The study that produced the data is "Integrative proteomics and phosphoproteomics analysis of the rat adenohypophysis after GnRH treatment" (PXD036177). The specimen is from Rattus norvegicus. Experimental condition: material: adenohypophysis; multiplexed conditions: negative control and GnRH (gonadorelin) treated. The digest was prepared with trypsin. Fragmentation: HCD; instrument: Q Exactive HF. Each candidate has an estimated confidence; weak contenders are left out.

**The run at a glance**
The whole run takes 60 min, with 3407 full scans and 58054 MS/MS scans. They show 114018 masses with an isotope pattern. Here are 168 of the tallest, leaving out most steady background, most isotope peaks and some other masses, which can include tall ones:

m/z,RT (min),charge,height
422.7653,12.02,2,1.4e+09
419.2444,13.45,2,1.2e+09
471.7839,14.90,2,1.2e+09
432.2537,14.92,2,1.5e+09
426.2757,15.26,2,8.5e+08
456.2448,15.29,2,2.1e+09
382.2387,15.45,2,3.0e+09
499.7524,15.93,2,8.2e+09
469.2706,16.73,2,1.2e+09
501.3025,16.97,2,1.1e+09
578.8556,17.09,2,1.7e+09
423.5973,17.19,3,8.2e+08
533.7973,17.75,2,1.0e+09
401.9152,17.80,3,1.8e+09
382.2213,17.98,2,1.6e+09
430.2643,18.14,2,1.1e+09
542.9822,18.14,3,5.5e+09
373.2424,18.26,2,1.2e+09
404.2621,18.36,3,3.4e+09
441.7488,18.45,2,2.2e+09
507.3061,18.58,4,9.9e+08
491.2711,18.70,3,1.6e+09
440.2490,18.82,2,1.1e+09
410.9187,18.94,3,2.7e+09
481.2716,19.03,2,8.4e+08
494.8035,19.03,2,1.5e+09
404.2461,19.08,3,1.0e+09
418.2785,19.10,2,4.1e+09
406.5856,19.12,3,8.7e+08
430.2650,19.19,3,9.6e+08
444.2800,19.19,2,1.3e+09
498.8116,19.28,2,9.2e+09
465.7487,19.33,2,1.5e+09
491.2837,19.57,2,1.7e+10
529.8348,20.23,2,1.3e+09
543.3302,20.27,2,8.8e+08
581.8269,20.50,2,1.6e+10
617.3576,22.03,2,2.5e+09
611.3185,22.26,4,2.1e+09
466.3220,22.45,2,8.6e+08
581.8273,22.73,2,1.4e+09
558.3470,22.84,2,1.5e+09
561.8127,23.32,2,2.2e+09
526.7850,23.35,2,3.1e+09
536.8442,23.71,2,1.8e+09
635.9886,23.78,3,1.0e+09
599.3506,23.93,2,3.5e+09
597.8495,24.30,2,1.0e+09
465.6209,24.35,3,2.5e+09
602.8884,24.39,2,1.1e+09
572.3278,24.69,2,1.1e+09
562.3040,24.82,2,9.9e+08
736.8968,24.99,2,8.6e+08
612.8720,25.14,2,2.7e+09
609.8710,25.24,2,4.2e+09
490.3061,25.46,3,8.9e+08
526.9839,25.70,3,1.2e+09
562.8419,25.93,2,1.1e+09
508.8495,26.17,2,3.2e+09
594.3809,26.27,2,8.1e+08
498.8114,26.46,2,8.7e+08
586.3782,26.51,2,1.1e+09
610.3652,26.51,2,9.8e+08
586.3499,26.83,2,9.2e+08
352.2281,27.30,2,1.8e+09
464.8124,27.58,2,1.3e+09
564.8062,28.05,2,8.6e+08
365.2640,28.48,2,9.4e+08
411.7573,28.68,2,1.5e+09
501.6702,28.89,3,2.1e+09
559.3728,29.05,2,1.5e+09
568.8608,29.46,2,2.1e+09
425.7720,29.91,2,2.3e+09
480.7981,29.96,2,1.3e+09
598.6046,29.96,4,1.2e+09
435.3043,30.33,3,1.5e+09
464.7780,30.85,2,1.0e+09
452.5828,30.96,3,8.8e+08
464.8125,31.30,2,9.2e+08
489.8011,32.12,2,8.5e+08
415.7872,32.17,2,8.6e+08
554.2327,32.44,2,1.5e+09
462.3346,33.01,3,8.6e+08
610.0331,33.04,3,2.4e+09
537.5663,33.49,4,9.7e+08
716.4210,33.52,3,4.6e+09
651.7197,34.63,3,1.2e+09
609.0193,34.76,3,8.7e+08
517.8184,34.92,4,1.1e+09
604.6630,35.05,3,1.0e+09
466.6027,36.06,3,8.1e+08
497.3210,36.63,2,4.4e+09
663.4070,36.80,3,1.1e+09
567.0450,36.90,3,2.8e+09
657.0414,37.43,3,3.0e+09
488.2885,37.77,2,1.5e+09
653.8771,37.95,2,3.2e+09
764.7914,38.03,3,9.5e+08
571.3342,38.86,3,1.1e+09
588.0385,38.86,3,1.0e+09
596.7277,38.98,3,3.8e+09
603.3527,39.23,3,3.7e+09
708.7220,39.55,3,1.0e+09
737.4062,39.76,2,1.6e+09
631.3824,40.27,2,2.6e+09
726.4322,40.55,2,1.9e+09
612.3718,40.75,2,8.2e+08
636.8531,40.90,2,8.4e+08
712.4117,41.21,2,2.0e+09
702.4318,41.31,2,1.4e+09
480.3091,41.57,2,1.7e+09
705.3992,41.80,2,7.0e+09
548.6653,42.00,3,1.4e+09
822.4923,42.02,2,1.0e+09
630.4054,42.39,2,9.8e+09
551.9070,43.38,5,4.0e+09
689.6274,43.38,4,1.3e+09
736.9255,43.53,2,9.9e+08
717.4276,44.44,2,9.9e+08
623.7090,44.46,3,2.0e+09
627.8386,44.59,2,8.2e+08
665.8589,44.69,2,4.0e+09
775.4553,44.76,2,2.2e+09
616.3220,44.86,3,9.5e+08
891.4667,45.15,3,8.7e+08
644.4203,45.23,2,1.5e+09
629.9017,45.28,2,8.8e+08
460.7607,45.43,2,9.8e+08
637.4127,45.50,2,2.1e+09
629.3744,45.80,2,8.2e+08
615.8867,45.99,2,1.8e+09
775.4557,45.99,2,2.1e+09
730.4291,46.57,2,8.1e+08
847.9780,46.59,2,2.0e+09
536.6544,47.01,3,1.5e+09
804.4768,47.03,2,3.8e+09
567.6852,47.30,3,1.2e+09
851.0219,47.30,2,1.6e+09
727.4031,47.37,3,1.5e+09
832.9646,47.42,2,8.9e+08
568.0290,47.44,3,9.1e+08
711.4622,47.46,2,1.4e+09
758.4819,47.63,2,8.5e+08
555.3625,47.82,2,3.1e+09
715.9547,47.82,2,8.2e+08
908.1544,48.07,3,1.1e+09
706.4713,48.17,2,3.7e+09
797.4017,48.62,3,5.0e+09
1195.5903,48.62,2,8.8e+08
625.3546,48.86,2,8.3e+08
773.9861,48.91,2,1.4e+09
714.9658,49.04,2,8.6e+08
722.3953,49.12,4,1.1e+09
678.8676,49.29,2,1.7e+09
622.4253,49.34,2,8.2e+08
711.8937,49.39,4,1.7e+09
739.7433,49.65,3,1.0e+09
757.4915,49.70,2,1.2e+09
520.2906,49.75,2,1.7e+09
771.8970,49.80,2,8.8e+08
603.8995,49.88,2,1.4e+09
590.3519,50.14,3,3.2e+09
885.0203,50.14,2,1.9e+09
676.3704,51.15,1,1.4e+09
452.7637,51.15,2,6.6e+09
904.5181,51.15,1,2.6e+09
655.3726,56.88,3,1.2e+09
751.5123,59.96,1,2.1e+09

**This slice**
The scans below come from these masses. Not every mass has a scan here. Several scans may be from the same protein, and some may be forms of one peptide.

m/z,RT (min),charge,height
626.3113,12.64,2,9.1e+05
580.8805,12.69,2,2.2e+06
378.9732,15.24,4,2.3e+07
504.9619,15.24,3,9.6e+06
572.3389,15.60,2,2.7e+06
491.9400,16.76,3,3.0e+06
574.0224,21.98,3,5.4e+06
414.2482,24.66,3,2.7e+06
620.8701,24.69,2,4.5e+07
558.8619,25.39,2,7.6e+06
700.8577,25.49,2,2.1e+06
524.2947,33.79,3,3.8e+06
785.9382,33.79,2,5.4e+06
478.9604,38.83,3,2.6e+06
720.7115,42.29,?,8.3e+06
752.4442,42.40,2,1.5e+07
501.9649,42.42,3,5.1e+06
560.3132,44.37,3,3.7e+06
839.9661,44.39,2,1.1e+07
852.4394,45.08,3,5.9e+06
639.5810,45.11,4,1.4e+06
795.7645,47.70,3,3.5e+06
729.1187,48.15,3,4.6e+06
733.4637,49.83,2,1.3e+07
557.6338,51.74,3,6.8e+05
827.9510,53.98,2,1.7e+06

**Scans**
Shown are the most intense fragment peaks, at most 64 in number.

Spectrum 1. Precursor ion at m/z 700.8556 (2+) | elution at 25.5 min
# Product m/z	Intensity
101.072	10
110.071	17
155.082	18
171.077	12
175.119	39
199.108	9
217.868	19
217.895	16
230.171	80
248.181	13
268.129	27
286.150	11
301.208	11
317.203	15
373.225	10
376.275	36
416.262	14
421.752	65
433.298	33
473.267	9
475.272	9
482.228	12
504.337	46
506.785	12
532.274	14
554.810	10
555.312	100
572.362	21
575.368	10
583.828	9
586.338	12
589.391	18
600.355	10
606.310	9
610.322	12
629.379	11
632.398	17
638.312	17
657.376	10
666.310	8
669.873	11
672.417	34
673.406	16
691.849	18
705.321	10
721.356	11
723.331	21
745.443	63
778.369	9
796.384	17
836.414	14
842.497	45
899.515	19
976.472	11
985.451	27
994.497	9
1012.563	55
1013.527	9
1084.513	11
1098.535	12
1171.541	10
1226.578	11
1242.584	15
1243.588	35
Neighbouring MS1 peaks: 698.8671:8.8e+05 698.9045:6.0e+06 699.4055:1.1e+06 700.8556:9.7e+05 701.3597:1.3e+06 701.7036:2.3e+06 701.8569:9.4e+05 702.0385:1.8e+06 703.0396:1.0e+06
Fragment assignments:
- 230.171: intact tag
- 175.119: y1
- 985.451: b7
- 691.849: p-H2O^2
- 317.203: b1
- 416.262: y3
- 1098.535: b8
- 1084.513: y9
- 286.150: y2-NH3
- 101.072: Imm-Q
- 475.272: b3
- 606.310: b4
- 778.369: y6-NH3
Match: (tmt)-SASMYSEIQR
Probability: 0.90

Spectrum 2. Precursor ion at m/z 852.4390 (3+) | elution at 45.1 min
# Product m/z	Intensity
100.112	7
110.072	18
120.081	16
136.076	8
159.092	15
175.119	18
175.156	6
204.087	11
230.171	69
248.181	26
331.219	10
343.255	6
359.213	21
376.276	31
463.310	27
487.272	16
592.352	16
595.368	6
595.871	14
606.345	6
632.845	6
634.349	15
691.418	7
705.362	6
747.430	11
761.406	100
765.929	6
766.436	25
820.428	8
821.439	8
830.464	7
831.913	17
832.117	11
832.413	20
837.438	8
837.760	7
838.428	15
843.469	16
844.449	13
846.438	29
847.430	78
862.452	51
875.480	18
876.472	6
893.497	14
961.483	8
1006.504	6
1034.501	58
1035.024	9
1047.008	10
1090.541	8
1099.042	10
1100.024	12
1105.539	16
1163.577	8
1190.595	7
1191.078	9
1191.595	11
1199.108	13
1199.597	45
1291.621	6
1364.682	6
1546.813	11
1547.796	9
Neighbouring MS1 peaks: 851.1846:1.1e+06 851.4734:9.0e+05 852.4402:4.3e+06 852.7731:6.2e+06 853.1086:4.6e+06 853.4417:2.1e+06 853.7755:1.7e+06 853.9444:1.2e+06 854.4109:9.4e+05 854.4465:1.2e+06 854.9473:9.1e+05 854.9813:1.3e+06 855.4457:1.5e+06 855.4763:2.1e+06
Fragment assignments:
- 761.406: y10^2
- 847.430: y12^2
- 230.171: intact tag
- 1034.501: b7
- 862.452: b5
- 376.276: y1
- 846.438: p-H2O^3
- 463.310: y2
- 359.213: b1
- 832.413: b12^2 13C
- 875.480: y5-H2O
- 831.913: b12^2
- 120.081: Imm-F
- 592.352: y3
- 1105.539: b8
- 487.272: b2
- 634.349: b3
- 838.428: y12-H2O^2
- 159.092: Imm-W
- 893.497: y5
- 844.449: b5-H2O
- 747.430: b4
- 1047.008: b15^2
- 331.219: a1
- 1099.042: y16^2
- 1035.024: y15^2
- 1090.541: y16-NH3^2
- 961.483: y14^2
- 691.418: y4
- 876.472: y5-NH3
- 1006.504: a7
- 1291.621: b9
- 632.845: y8^2
- 606.345: a3
Match: (tmt)-EQFLDGDAWTNRW(ox)VESK(tmt)
Probability: 0.90

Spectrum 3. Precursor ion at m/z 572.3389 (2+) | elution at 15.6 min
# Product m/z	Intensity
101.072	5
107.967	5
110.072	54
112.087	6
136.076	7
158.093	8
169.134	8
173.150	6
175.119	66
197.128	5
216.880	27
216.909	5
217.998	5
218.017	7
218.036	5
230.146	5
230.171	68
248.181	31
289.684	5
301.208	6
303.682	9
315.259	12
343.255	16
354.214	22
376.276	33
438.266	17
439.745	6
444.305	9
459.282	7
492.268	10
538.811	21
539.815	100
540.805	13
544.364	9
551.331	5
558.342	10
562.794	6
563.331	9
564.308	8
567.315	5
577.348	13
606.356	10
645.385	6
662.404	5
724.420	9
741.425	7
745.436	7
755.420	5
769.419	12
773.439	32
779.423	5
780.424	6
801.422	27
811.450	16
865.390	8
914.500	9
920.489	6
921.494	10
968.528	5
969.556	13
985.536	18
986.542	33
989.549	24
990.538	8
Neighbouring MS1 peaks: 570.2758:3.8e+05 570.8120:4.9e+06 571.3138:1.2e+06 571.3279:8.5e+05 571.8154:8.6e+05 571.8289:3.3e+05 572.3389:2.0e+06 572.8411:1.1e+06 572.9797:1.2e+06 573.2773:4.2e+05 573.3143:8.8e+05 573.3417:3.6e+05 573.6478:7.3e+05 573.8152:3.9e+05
Fragment assignments:
- 230.171: intact tag
- 175.119: y1
- 773.439: b5
- 801.422: y7
- 354.214: y3-NH3
- 343.255: b1
- 969.556: b7
- 315.259: a1
- 558.342: b3
- 563.331: p-H2O^2
- 158.093: y1-NH3
- 745.436: a5
- 645.385: b4
- 112.087: Imm-R-NH3
- 101.072: Imm-Q
- 755.420: b5-H2O
Match: (tmt)-ISQSQPVR
Probability: 0.98

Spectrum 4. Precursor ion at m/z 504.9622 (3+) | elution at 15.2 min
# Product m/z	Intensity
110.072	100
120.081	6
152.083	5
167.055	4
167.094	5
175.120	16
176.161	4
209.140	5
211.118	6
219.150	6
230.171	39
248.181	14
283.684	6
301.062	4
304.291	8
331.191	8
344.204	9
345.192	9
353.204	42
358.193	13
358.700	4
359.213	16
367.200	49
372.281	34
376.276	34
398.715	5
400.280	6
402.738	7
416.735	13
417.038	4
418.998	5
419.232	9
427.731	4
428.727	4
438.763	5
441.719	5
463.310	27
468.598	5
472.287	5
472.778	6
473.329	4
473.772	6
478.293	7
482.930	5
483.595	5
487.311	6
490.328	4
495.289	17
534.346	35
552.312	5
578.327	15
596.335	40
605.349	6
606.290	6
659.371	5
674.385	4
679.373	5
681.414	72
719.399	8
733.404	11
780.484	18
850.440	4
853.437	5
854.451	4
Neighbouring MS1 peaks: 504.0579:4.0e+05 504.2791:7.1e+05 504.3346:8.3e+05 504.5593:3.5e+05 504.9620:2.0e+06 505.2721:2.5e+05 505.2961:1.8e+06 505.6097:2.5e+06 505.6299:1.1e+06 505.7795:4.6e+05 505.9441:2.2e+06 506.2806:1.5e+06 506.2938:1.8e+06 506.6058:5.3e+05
Fragment assignments:
- 110.072: Imm-H
- 681.414: y4
- 367.200: b5^2
- 596.335: b4
- 230.171: intact tag
- 534.346: y3
- 376.276: y1
- 463.310: y2
- 780.484: y5
- 495.289: b3
- 578.327: b4-H2O
- 416.735: b6^2
- 358.193: b5-H2O^2
- 733.404: b5
- 120.081: Imm-F
Match: (tmt)-HGATHVFASK(tmt)
Probability: 0.99

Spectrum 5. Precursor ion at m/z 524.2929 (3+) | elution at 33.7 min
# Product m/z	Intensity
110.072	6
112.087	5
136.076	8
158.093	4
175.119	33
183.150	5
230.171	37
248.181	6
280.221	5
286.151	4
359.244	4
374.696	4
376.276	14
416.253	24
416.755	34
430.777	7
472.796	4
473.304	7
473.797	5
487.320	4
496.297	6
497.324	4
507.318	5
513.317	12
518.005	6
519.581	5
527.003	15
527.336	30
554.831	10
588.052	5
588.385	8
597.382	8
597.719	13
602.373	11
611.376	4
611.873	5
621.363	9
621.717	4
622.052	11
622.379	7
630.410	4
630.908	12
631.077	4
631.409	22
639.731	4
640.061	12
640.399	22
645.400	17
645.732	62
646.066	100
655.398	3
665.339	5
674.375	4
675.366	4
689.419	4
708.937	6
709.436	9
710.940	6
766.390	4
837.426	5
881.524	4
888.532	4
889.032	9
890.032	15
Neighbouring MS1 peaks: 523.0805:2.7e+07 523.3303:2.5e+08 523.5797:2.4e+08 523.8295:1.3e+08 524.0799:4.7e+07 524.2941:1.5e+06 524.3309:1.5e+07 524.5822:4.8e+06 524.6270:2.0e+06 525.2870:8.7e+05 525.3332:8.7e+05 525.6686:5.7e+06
Fragment assignments:
- 230.171: intact tag
- 376.276: y1
- 621.363: y3
- 136.076: Imm-Y
- 507.318: y2
- 837.426: b7
- 665.339: b5
- 359.244: y1-NH3
- 888.532: y6-H2O
- 766.390: b6
Match: (tmt)-SGYGATALNMK(tmt)
Probability: 0.90

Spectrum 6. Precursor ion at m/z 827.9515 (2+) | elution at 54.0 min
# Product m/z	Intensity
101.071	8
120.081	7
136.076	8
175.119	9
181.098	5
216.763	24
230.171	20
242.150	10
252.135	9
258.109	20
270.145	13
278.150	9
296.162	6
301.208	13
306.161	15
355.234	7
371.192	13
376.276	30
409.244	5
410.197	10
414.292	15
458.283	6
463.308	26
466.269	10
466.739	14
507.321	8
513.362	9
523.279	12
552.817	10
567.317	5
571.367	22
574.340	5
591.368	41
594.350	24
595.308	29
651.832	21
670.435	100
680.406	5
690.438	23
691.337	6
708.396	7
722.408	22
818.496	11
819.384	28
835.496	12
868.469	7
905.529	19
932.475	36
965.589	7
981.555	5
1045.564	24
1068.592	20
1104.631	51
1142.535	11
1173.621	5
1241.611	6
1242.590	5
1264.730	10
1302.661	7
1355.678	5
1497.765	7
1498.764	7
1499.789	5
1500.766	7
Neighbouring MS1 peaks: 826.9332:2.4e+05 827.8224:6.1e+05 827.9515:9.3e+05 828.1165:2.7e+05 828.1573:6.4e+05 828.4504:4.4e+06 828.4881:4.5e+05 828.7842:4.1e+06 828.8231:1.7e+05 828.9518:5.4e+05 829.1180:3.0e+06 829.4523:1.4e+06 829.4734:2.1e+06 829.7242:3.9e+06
Fragment assignments:
- 819.384: y7-H2O
- 230.171: intact tag
- 414.292: b2
- 306.161: y2
- 301.208: b1
- 818.496: b6
- 1142.535: y10
- 410.197: y7-H2O^2
- 513.362: b3
- 175.119: y1
- 120.081: Imm-F
- 1241.611: y11
Match: (tmt)-ALVGTFMSALEMR
Probability: 0.90

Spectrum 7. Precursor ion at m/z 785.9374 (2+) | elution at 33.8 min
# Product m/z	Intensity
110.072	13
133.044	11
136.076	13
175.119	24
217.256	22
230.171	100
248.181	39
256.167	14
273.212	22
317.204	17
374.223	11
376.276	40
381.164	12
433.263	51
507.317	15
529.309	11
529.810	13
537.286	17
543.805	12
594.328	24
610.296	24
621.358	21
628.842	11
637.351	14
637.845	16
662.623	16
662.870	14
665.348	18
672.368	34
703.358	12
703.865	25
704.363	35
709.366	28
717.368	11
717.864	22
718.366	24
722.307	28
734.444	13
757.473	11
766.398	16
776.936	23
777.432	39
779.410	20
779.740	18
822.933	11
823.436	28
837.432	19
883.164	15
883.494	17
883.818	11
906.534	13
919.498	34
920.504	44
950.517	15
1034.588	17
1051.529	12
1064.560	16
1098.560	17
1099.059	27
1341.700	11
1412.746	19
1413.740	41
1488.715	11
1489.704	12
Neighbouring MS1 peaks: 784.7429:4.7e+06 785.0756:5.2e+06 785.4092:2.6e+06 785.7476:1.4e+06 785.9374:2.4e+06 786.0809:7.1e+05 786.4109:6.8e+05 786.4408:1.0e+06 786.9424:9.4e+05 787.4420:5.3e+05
Same neutral mass as scan 5, in a different charge state and at about the same time. Recurring here: scan 5's b5, b6, b7, y1, y2 and y3.
Fragment assignments:
- 230.171: intact tag
- 376.276: y1
- 777.432: p-NH3^2
- 776.936: p-H2O^2
- 621.358: y3
- 837.432: b7
- 665.348: b5
- 317.204: b1
- 1034.588: y8
- 537.286: b3
- 1064.560: b9
- 766.398: b6
- 950.517: b8
- 507.317: y2
- 637.351: a5
- 906.534: y6
- 136.076: Imm-Y
- 734.444: y4
- 374.223: b2
Match: (tmt)-SGYGATALNMK(tmt)
Probability: 0.99

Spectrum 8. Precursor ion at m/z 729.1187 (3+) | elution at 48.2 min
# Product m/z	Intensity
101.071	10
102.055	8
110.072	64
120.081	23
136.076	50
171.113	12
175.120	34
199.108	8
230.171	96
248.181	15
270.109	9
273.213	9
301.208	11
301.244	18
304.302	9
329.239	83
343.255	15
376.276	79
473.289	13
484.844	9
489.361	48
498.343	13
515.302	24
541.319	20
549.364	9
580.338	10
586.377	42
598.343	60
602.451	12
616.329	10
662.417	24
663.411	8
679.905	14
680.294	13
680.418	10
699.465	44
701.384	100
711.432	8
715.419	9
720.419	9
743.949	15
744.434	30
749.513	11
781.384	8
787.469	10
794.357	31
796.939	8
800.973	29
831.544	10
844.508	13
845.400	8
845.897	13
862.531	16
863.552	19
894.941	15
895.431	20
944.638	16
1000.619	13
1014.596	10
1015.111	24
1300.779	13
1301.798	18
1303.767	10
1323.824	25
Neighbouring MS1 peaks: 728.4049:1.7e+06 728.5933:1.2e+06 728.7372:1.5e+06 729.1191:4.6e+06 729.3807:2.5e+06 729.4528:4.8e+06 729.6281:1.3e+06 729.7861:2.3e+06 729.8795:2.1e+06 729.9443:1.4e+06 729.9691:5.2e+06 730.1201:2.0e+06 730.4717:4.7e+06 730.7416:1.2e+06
Fragment assignments:
- 230.171: intact tag
- 136.076: Imm-Y
- 699.465: b5
- 586.377: b4
- 175.120: y1
- 1323.824: y9
- 662.417: y9^2
- 862.531: b6
- 743.949: y10^2
- 473.289: b3
- 844.508: b11^2
- 498.343: y4
- 301.208: b1
- 273.213: a1
- 484.844: y6^2
- 549.364: y7^2
- 102.055: Imm-E
Match: (tmt)-ATALIYPEELK(tmt)PILR
Probability: 0.99

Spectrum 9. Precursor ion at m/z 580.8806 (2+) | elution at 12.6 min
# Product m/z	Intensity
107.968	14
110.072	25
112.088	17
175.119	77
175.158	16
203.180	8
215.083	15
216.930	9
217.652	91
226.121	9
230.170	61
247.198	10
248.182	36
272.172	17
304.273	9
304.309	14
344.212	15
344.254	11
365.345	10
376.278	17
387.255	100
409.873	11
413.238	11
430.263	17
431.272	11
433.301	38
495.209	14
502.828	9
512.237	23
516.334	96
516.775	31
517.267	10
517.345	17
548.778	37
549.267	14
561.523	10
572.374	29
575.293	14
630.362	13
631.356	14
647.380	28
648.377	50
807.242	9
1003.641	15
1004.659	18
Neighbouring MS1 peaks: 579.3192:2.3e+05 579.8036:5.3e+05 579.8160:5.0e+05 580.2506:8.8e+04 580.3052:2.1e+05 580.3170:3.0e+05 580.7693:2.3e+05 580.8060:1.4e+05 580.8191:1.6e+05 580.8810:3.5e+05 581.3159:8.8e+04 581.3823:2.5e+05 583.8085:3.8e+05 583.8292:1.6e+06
Fragment assignments: nothing assigned
Match: unidentified

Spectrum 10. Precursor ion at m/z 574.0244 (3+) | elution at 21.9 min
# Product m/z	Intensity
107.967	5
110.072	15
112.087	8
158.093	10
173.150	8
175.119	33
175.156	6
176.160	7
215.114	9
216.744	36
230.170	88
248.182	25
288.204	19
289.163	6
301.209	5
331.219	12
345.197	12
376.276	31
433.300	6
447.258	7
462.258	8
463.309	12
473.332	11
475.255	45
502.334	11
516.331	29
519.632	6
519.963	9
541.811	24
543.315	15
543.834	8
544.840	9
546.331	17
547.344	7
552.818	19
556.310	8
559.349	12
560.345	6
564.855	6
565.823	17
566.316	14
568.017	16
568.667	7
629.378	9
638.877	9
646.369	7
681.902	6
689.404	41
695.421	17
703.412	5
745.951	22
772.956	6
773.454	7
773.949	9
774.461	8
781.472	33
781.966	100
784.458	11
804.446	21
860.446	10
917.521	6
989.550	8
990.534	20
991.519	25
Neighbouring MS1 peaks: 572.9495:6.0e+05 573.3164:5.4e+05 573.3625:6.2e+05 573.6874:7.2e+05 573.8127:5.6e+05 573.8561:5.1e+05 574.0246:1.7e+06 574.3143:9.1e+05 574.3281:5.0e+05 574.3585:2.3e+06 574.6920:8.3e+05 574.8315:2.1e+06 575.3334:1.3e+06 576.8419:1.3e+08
Fragment assignments:
- 230.170: intact tag
- 689.404: y4
- 376.276: y1
- 516.331: b5^2
- 695.421: y8^2
- 568.017: p-H2O^3
- 331.219: b1
- 463.309: y2
- 638.877: y7^2
- 629.378: b7^2
- 564.855: b6^2
Match: (tmt)-TIETK(tmt)PESK(tmt)
Probability: 0.99

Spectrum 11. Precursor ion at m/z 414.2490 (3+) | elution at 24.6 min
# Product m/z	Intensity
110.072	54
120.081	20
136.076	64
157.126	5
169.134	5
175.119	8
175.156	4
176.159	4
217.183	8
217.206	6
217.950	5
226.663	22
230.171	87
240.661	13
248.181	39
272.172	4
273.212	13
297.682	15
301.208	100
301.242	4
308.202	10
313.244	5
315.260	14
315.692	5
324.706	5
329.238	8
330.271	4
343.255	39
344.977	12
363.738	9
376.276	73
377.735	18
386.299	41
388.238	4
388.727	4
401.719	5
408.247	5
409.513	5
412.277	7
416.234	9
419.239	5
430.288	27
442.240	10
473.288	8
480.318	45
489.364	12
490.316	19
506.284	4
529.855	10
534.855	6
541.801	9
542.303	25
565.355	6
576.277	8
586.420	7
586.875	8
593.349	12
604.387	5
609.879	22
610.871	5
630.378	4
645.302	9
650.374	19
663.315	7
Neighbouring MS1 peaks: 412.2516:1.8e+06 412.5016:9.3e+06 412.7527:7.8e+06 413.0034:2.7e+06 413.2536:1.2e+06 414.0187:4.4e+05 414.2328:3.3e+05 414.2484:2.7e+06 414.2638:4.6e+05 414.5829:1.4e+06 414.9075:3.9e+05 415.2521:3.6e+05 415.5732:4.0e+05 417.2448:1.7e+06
Fragment assignments:
- 230.171: intact tag
- 376.276: y1
- 136.076: Imm-Y
- 343.255: b1
- 430.288: b2
- 490.316: y2
- 650.374: b4
- 315.260: a1
- 593.349: b3
- 473.288: y2-NH3
- 412.277: b2-H2O
- 565.355: a3
- 315.692: y4-H2O^2
- 408.247: p-H2O^3
- 630.378: y4-H2O
Match: (tmt)-ISYGTNK(tmt)
Probability: 0.99

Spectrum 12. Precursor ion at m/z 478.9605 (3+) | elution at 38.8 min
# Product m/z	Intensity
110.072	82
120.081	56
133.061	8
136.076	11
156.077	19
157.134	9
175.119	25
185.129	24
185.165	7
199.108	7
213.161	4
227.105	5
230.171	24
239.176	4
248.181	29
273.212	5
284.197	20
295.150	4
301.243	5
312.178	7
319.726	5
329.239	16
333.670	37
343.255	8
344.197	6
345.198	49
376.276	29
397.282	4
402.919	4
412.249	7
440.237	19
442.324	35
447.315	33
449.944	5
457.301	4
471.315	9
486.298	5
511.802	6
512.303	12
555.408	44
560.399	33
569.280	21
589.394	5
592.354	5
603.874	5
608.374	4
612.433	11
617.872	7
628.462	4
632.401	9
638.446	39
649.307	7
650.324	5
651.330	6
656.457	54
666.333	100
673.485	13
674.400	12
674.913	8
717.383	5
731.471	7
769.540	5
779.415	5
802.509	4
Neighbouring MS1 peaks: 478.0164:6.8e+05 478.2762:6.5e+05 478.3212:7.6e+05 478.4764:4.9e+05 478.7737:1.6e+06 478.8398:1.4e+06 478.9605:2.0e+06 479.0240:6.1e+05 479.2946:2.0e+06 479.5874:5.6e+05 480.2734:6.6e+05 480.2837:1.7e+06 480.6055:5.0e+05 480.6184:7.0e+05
Fragment assignments:
- 666.333: y5
- 110.072: Imm-H
- 656.457: b4
- 555.408: b3
- 638.446: b4-H2O
- 333.670: y5^2
- 442.324: b2
- 175.119: y1
- 230.171: intact tag
- 569.280: y4
- 440.237: y3
- 329.239: b1
- 649.307: y5-NH3
- 199.108: int. PE-CO
- 312.178: y2
- 227.105: int. PE
- 301.243: a1
- 779.415: y6
- 769.540: b5
- 628.462: a4
- 295.150: y2-NH3
Match: (tmt)-VLLTLPEQHR
Probability: 0.99

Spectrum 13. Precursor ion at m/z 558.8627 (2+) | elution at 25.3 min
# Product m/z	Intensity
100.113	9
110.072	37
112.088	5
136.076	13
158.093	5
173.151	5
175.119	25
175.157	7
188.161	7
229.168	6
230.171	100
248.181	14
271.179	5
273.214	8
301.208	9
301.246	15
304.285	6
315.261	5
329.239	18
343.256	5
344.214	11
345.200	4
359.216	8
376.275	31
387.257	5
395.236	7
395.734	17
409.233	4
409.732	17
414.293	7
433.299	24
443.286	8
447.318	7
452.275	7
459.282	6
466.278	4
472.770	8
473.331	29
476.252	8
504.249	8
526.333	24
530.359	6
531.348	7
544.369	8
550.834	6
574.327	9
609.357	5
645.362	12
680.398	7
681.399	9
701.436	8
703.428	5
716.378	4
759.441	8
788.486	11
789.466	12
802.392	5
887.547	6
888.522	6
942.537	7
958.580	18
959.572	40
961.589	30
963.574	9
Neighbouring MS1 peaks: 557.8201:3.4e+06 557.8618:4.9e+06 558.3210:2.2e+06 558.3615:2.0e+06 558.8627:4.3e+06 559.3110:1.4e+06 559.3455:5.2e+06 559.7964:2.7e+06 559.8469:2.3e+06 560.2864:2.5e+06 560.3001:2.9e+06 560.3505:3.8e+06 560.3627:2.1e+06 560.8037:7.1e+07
Fragment assignments:
- 230.171: intact tag
- 376.275: y1
- 329.239: b1
- 301.246: a1
- 788.486: y6
- 443.286: b3
- 447.318: y2
Match: (tmt)-VGGLNAK(tmt)
Probability: 0.35

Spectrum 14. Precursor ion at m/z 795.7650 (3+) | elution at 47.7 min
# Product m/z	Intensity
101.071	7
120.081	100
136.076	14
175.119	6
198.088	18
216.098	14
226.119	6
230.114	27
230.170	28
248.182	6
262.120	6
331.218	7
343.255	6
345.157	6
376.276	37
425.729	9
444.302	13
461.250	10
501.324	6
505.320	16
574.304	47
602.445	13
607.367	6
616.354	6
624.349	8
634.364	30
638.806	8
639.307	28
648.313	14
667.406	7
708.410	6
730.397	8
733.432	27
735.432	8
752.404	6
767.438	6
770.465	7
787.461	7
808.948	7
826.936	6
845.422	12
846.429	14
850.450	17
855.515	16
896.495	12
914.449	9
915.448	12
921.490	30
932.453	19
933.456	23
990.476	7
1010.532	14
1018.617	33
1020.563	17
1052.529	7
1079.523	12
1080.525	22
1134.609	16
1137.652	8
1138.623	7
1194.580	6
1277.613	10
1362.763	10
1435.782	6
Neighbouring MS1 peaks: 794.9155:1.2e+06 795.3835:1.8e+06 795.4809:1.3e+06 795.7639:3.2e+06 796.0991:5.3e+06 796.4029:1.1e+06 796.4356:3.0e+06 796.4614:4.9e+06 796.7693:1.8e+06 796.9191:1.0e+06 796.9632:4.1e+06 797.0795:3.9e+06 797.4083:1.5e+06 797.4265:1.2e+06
Fragment assignments:
- 376.276: y1
- 634.364: y3
- 921.490: b6
- 230.170: intact tag
- 733.432: y4
- 850.450: b5
- 1020.563: b7
- 505.320: y2
- 1134.609: b8
- 136.076: Imm-Y
- 1010.532: y6
- 444.302: b2
- 896.495: y5
- 735.432: b4
- 101.071: Imm-Q
- 343.255: b1
- 616.354: y3-H2O
- 607.367: b3
Match: (tmt)-LTYQDAVNLQNYVEEK(tmt)
Probability: 0.99

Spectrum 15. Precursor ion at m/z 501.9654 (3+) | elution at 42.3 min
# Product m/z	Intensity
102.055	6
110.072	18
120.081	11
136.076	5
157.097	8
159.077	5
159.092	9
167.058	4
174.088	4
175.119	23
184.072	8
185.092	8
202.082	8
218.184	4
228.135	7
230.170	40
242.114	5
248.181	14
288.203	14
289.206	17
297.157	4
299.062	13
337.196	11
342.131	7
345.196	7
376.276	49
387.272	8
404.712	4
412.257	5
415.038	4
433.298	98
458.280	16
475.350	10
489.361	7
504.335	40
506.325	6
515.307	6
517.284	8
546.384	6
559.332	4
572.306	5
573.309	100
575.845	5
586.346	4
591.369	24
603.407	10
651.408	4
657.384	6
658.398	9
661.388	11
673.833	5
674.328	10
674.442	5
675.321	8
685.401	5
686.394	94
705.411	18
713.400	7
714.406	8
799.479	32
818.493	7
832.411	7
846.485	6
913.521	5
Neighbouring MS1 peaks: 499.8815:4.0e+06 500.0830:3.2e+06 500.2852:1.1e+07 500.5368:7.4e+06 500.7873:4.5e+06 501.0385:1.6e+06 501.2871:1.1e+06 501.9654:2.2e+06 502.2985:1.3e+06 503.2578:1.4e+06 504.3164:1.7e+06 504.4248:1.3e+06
Fragment assignments:
- 573.309: b3
- 433.298: y2
- 686.394: b4
- 376.276: y1
- 230.170: intact tag
- 504.335: y3
- 799.479: b5
- 591.369: y4
- 705.411: y5
- 458.280: b2
- 658.398: a4
- 184.072: int. NS-H2O
- 202.082: int. NS
- 345.196: b1
- 228.135: int. LN
- 818.493: y6
- 159.077: int. SA
- 913.521: b6
- 174.088: int. NS-CO
Match: (tmt)-DIDILNSAGK(tmt)
Probability: 0.99

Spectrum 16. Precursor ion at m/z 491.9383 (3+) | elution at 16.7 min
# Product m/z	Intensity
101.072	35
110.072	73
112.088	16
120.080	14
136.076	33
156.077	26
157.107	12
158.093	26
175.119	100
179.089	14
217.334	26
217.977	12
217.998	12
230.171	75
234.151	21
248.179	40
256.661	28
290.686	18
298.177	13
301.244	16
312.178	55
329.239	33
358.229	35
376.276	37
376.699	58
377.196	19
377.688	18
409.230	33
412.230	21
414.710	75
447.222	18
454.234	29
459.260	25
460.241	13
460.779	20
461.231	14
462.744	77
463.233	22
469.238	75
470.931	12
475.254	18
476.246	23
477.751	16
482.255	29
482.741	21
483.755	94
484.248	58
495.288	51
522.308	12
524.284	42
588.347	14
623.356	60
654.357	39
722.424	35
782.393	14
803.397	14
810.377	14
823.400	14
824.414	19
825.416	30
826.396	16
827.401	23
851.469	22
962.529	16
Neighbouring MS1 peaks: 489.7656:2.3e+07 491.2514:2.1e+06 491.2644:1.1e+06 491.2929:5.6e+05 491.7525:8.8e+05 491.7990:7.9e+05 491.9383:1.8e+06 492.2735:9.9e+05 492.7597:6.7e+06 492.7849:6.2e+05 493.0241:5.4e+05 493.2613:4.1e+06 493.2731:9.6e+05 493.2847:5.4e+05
Fragment assignments:
- 175.119: y1
- 230.171: intact tag
- 110.072: Imm-H
- 623.356: b3
- 376.699: b4^2
- 312.178: b3^2
- 495.288: b2
- 524.284: y4
- 722.424: y6
- 101.072: Imm-Q
- 358.229: b1
- 136.076: Imm-Y
- 158.093: y1-NH3
- 851.469: b5
- 112.088: Imm-R-NH3
- 157.107: y1-H2O
Match: (tmt)-QHQEVVSVYR
Probability: 0.99

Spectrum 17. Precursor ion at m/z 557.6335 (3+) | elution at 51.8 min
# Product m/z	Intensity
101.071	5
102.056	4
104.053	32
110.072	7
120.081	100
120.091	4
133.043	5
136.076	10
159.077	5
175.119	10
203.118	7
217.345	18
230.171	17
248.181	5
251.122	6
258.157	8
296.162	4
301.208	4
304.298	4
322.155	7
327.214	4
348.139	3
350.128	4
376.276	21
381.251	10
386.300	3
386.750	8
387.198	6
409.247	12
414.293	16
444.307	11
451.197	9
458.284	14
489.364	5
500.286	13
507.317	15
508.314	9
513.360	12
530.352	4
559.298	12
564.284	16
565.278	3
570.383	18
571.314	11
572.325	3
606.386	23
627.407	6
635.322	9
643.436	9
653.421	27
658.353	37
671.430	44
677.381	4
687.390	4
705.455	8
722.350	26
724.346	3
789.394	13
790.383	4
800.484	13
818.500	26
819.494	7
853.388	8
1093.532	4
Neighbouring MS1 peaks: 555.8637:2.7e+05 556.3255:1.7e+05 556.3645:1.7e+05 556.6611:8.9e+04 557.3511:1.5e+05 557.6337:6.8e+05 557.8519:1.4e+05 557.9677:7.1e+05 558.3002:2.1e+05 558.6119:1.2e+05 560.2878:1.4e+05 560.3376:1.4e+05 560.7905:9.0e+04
Compared with scan 6, this peptide measures about 15.99 Da heavier. The peaks in common include scan 6's b1, b2, b3, b6 and y1. Shifted by that mass: that scan's y2 to 322.155.
Fragment assignments:
- 120.081: Imm-F
- 671.430: b5
- 658.353: y6-CH4SO
- 104.053: Imm-M
- 653.421: b5-H2O
- 722.350: y6
- 818.500: b6
- 570.383: b4
- 230.171: intact tag
- 564.284: y4
- 414.293: b2
- 500.286: y4-CH4SO
- 789.394: y7-CH4SO
- 800.484: b6-H2O
- 513.360: b3
- 175.119: y1
- 635.322: y5
- 643.436: a5
- 451.197: y3
- 258.157: y2-CH4SO
- 853.388: y7
- 322.155: y2
- 387.198: y3-CH4SO
- 159.077: int. GT
- 102.056: Imm-E
- 301.208: b1
- 386.300: a2
Match: (tmt)-ALVGTFMSALEM(ox)R
Probability: 0.99

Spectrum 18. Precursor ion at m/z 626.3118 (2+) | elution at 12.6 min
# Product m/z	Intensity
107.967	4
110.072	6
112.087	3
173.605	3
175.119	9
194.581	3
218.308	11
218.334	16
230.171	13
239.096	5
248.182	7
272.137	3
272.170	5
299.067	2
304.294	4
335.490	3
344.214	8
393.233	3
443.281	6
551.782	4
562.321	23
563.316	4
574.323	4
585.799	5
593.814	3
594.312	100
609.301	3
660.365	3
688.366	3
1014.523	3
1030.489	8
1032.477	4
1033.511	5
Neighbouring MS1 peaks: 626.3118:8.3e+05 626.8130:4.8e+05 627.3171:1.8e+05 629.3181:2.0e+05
Fragment assignments:
- 594.312: p-CH4SO^2
- 230.171: intact tag
- 175.119: y1
- 344.214: b1
- 443.281: b2
- 574.323: b3
- 688.366: b4
- 112.087: Imm-R-NH3
- 272.137: y2-NH3
Match: (tmt)-NVMNM(ox)QNR
Probability: 0.90

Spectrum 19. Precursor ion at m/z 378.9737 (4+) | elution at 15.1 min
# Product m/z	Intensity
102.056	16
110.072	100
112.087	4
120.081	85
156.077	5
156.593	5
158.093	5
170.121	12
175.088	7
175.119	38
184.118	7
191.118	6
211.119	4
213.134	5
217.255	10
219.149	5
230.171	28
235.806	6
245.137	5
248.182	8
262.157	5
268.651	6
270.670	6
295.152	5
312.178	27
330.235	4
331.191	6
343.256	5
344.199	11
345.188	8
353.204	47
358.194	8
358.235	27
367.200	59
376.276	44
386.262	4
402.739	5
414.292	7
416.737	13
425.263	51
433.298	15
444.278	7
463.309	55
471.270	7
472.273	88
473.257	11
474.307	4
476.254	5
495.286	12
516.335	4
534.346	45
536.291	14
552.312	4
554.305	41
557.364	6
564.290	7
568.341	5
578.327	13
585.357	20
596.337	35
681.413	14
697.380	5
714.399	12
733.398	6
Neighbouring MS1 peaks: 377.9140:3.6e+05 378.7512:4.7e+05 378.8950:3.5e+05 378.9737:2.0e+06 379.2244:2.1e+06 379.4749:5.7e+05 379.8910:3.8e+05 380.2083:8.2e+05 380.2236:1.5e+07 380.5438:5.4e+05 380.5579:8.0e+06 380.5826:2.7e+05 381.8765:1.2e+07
The same neutral mass as scan 4, at another charge and at about the same time. Recurring here: that scan's b4, b5, b5^2, b6^2, y1, y2, y3 and y4.
Fragment assignments:
- 110.072: Imm-H
- 120.081: Imm-F
- 367.200: b5^2
- 463.309: y2
- 534.346: y3
- 376.276: y1
- 596.337: b4
- 230.171: intact tag
- 681.413: y4
- 416.737: b6^2
- 578.327: b4-H2O
- 495.286: b3
- 358.194: b5-H2O^2
- 184.118: b1^2
- 733.398: b5
- 245.137: b5^3
- 568.341: a4
- 516.335: y3-H2O
Match: (tmt)-HGATHVFASK(tmt)
Probability: 0.99

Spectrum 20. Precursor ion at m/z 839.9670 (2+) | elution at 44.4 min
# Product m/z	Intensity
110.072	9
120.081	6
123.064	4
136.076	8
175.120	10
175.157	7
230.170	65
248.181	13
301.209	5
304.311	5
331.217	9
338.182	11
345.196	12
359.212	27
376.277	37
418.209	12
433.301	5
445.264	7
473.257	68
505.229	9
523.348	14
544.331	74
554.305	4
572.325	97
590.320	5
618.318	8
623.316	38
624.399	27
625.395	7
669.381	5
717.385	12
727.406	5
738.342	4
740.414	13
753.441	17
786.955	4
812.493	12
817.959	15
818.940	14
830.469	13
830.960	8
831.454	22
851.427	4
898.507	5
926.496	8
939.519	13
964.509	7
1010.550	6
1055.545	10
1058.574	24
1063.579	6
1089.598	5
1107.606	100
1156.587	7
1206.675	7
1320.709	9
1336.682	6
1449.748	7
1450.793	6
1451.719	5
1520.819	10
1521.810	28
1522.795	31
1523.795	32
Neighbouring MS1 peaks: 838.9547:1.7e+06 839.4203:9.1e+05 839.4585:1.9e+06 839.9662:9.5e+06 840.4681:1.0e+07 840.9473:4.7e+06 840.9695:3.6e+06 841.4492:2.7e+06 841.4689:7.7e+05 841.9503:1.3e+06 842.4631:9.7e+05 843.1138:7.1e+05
Fragment assignments:
- 1107.606: y7
- 572.325: b3
- 544.331: a3
- 473.257: b2
- 230.170: intact tag
- 376.277: y1
- 624.399: y3
- 359.212: b1
- 831.454: p-NH3^2
- 753.441: y4
- 523.348: y2
- 939.519: y5
- 740.414: b5
- 1055.545: b7
- 1320.709: y9
- 331.217: a1
- 830.960: p-H2O^2
- 926.496: b6
- 1156.587: b8
- 1206.675: y8
- 445.264: a2
- 1010.550: y6
- 120.081: Imm-F
- 669.381: b4
- 898.507: a6
- 1089.598: y7-H2O
- 554.305: y7^2
Match: (tmt)-ENVPAWETFK(tmt)
Probability: 0.99

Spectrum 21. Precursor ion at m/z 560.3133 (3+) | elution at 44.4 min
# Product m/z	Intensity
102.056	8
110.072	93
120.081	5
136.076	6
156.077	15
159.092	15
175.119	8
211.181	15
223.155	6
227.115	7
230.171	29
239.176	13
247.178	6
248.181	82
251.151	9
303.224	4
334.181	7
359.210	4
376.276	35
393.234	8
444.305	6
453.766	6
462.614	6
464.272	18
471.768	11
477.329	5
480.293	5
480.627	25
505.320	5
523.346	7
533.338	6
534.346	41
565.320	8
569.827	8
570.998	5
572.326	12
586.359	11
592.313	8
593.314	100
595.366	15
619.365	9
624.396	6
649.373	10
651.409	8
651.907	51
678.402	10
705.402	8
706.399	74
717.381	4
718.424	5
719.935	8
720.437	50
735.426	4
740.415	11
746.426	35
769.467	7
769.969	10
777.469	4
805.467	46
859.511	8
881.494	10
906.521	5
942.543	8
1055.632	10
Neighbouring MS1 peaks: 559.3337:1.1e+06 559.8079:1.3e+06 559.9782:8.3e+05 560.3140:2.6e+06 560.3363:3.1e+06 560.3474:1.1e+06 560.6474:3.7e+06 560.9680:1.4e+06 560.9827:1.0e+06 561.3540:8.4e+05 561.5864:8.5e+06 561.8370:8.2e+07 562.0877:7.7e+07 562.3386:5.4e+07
The same neutral mass as scan 20, in a different charge state and at about the same time. Shared peaks include scan 20's b1, b3, b5, y1, y2 and y3.
Fragment assignments:
- 376.276: y1
- 230.171: intact tag
- 159.092: Imm-W
- 572.326: b3
- 740.415: b5
- 102.056: Imm-E
- 523.346: y2
- 624.396: y3
- 120.081: Imm-F
- 359.210: b1
- 735.426: y4-H2O
Match: (tmt)-ENVPAWETFK(tmt)
Probability: 0.90

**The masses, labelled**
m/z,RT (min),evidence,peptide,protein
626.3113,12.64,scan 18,(tmt)-NVMNM(ox)QNR,Ubr5
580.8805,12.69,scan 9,no label,-
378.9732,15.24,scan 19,(tmt)-HGATHVFASK(tmt),Smarca5
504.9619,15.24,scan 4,(tmt)-HGATHVFASK(tmt),Smarca5
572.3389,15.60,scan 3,(tmt)-ISQSQPVR,Ubr5
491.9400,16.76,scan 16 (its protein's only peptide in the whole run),(tmt)-QHQEVVSVYR,Rai14 (rests on one peptide)
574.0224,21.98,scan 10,(tmt)-TIETK(tmt)PESK(tmt),Ubr5
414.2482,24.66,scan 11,(tmt)-ISYGTNK(tmt),Smarca5
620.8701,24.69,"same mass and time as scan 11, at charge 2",(tmt)-ISYGTNK(tmt),Smarca5
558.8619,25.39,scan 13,(tmt)-VGGLNAK(tmt) (only a guess),"Rtn4ip1, if the peptide is right"
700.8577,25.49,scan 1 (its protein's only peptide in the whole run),(tmt)-SASMYSEIQR,Actin-associated protein FAM107A (A6K0B1) (rests on one peptide)
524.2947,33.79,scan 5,(tmt)-SGYGATALNMK(tmt),Rtn4ip1
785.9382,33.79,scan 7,(tmt)-SGYGATALNMK(tmt),Rtn4ip1
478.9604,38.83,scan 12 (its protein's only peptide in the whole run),(tmt)-VLLTLPEQHR,Zfyve26 (rests on one peptide)
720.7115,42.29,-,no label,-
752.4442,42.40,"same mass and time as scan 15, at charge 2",(tmt)-DIDILNSAGK(tmt),Smarca5
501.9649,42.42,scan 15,(tmt)-DIDILNSAGK(tmt),Smarca5
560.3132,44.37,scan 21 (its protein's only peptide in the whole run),(tmt)-ENVPAWETFK(tmt),Aqr (rests on one peptide)
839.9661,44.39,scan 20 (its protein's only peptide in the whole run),(tmt)-ENVPAWETFK(tmt),Aqr (rests on one peptide)
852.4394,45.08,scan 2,(tmt)-EQFLDGDAWTNRW(ox)VESK(tmt),Calr
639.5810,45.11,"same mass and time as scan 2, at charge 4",(tmt)-EQFLDGDAWTNRW(ox)VESK(tmt),Calr
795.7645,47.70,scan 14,(tmt)-LTYQDAVNLQNYVEEK(tmt),Ubr5
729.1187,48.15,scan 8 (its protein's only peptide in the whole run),(tmt)-ATALIYPEELK(tmt)PILR,Rif1 (rests on one peptide)
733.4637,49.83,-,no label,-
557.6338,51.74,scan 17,(tmt)-ALVGTFMSALEM(ox)R,Tkfc
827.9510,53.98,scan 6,(tmt)-ALVGTFMSALEMR,Tkfc

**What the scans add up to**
- Scans 3, 10, 14 and 18: 4 peptides of E3 ubiquitin-protein ligase UBR5 (Ubr5, Q62671). These scans cover residues 580-588, 1537-1544, 1808-1823 and 2100-2107 of its 2788 residues.
- Scans 4, 11, 15 and 19: 3 peptides of SWI/SNF related, matrix associated, actin dependent regulator of chromatin, subfamily a, member 5 (Smarca5, A0A8I5ZQQ5). These scans cover residues 430-439, 655-664 and 936-942 of its 1051 residues.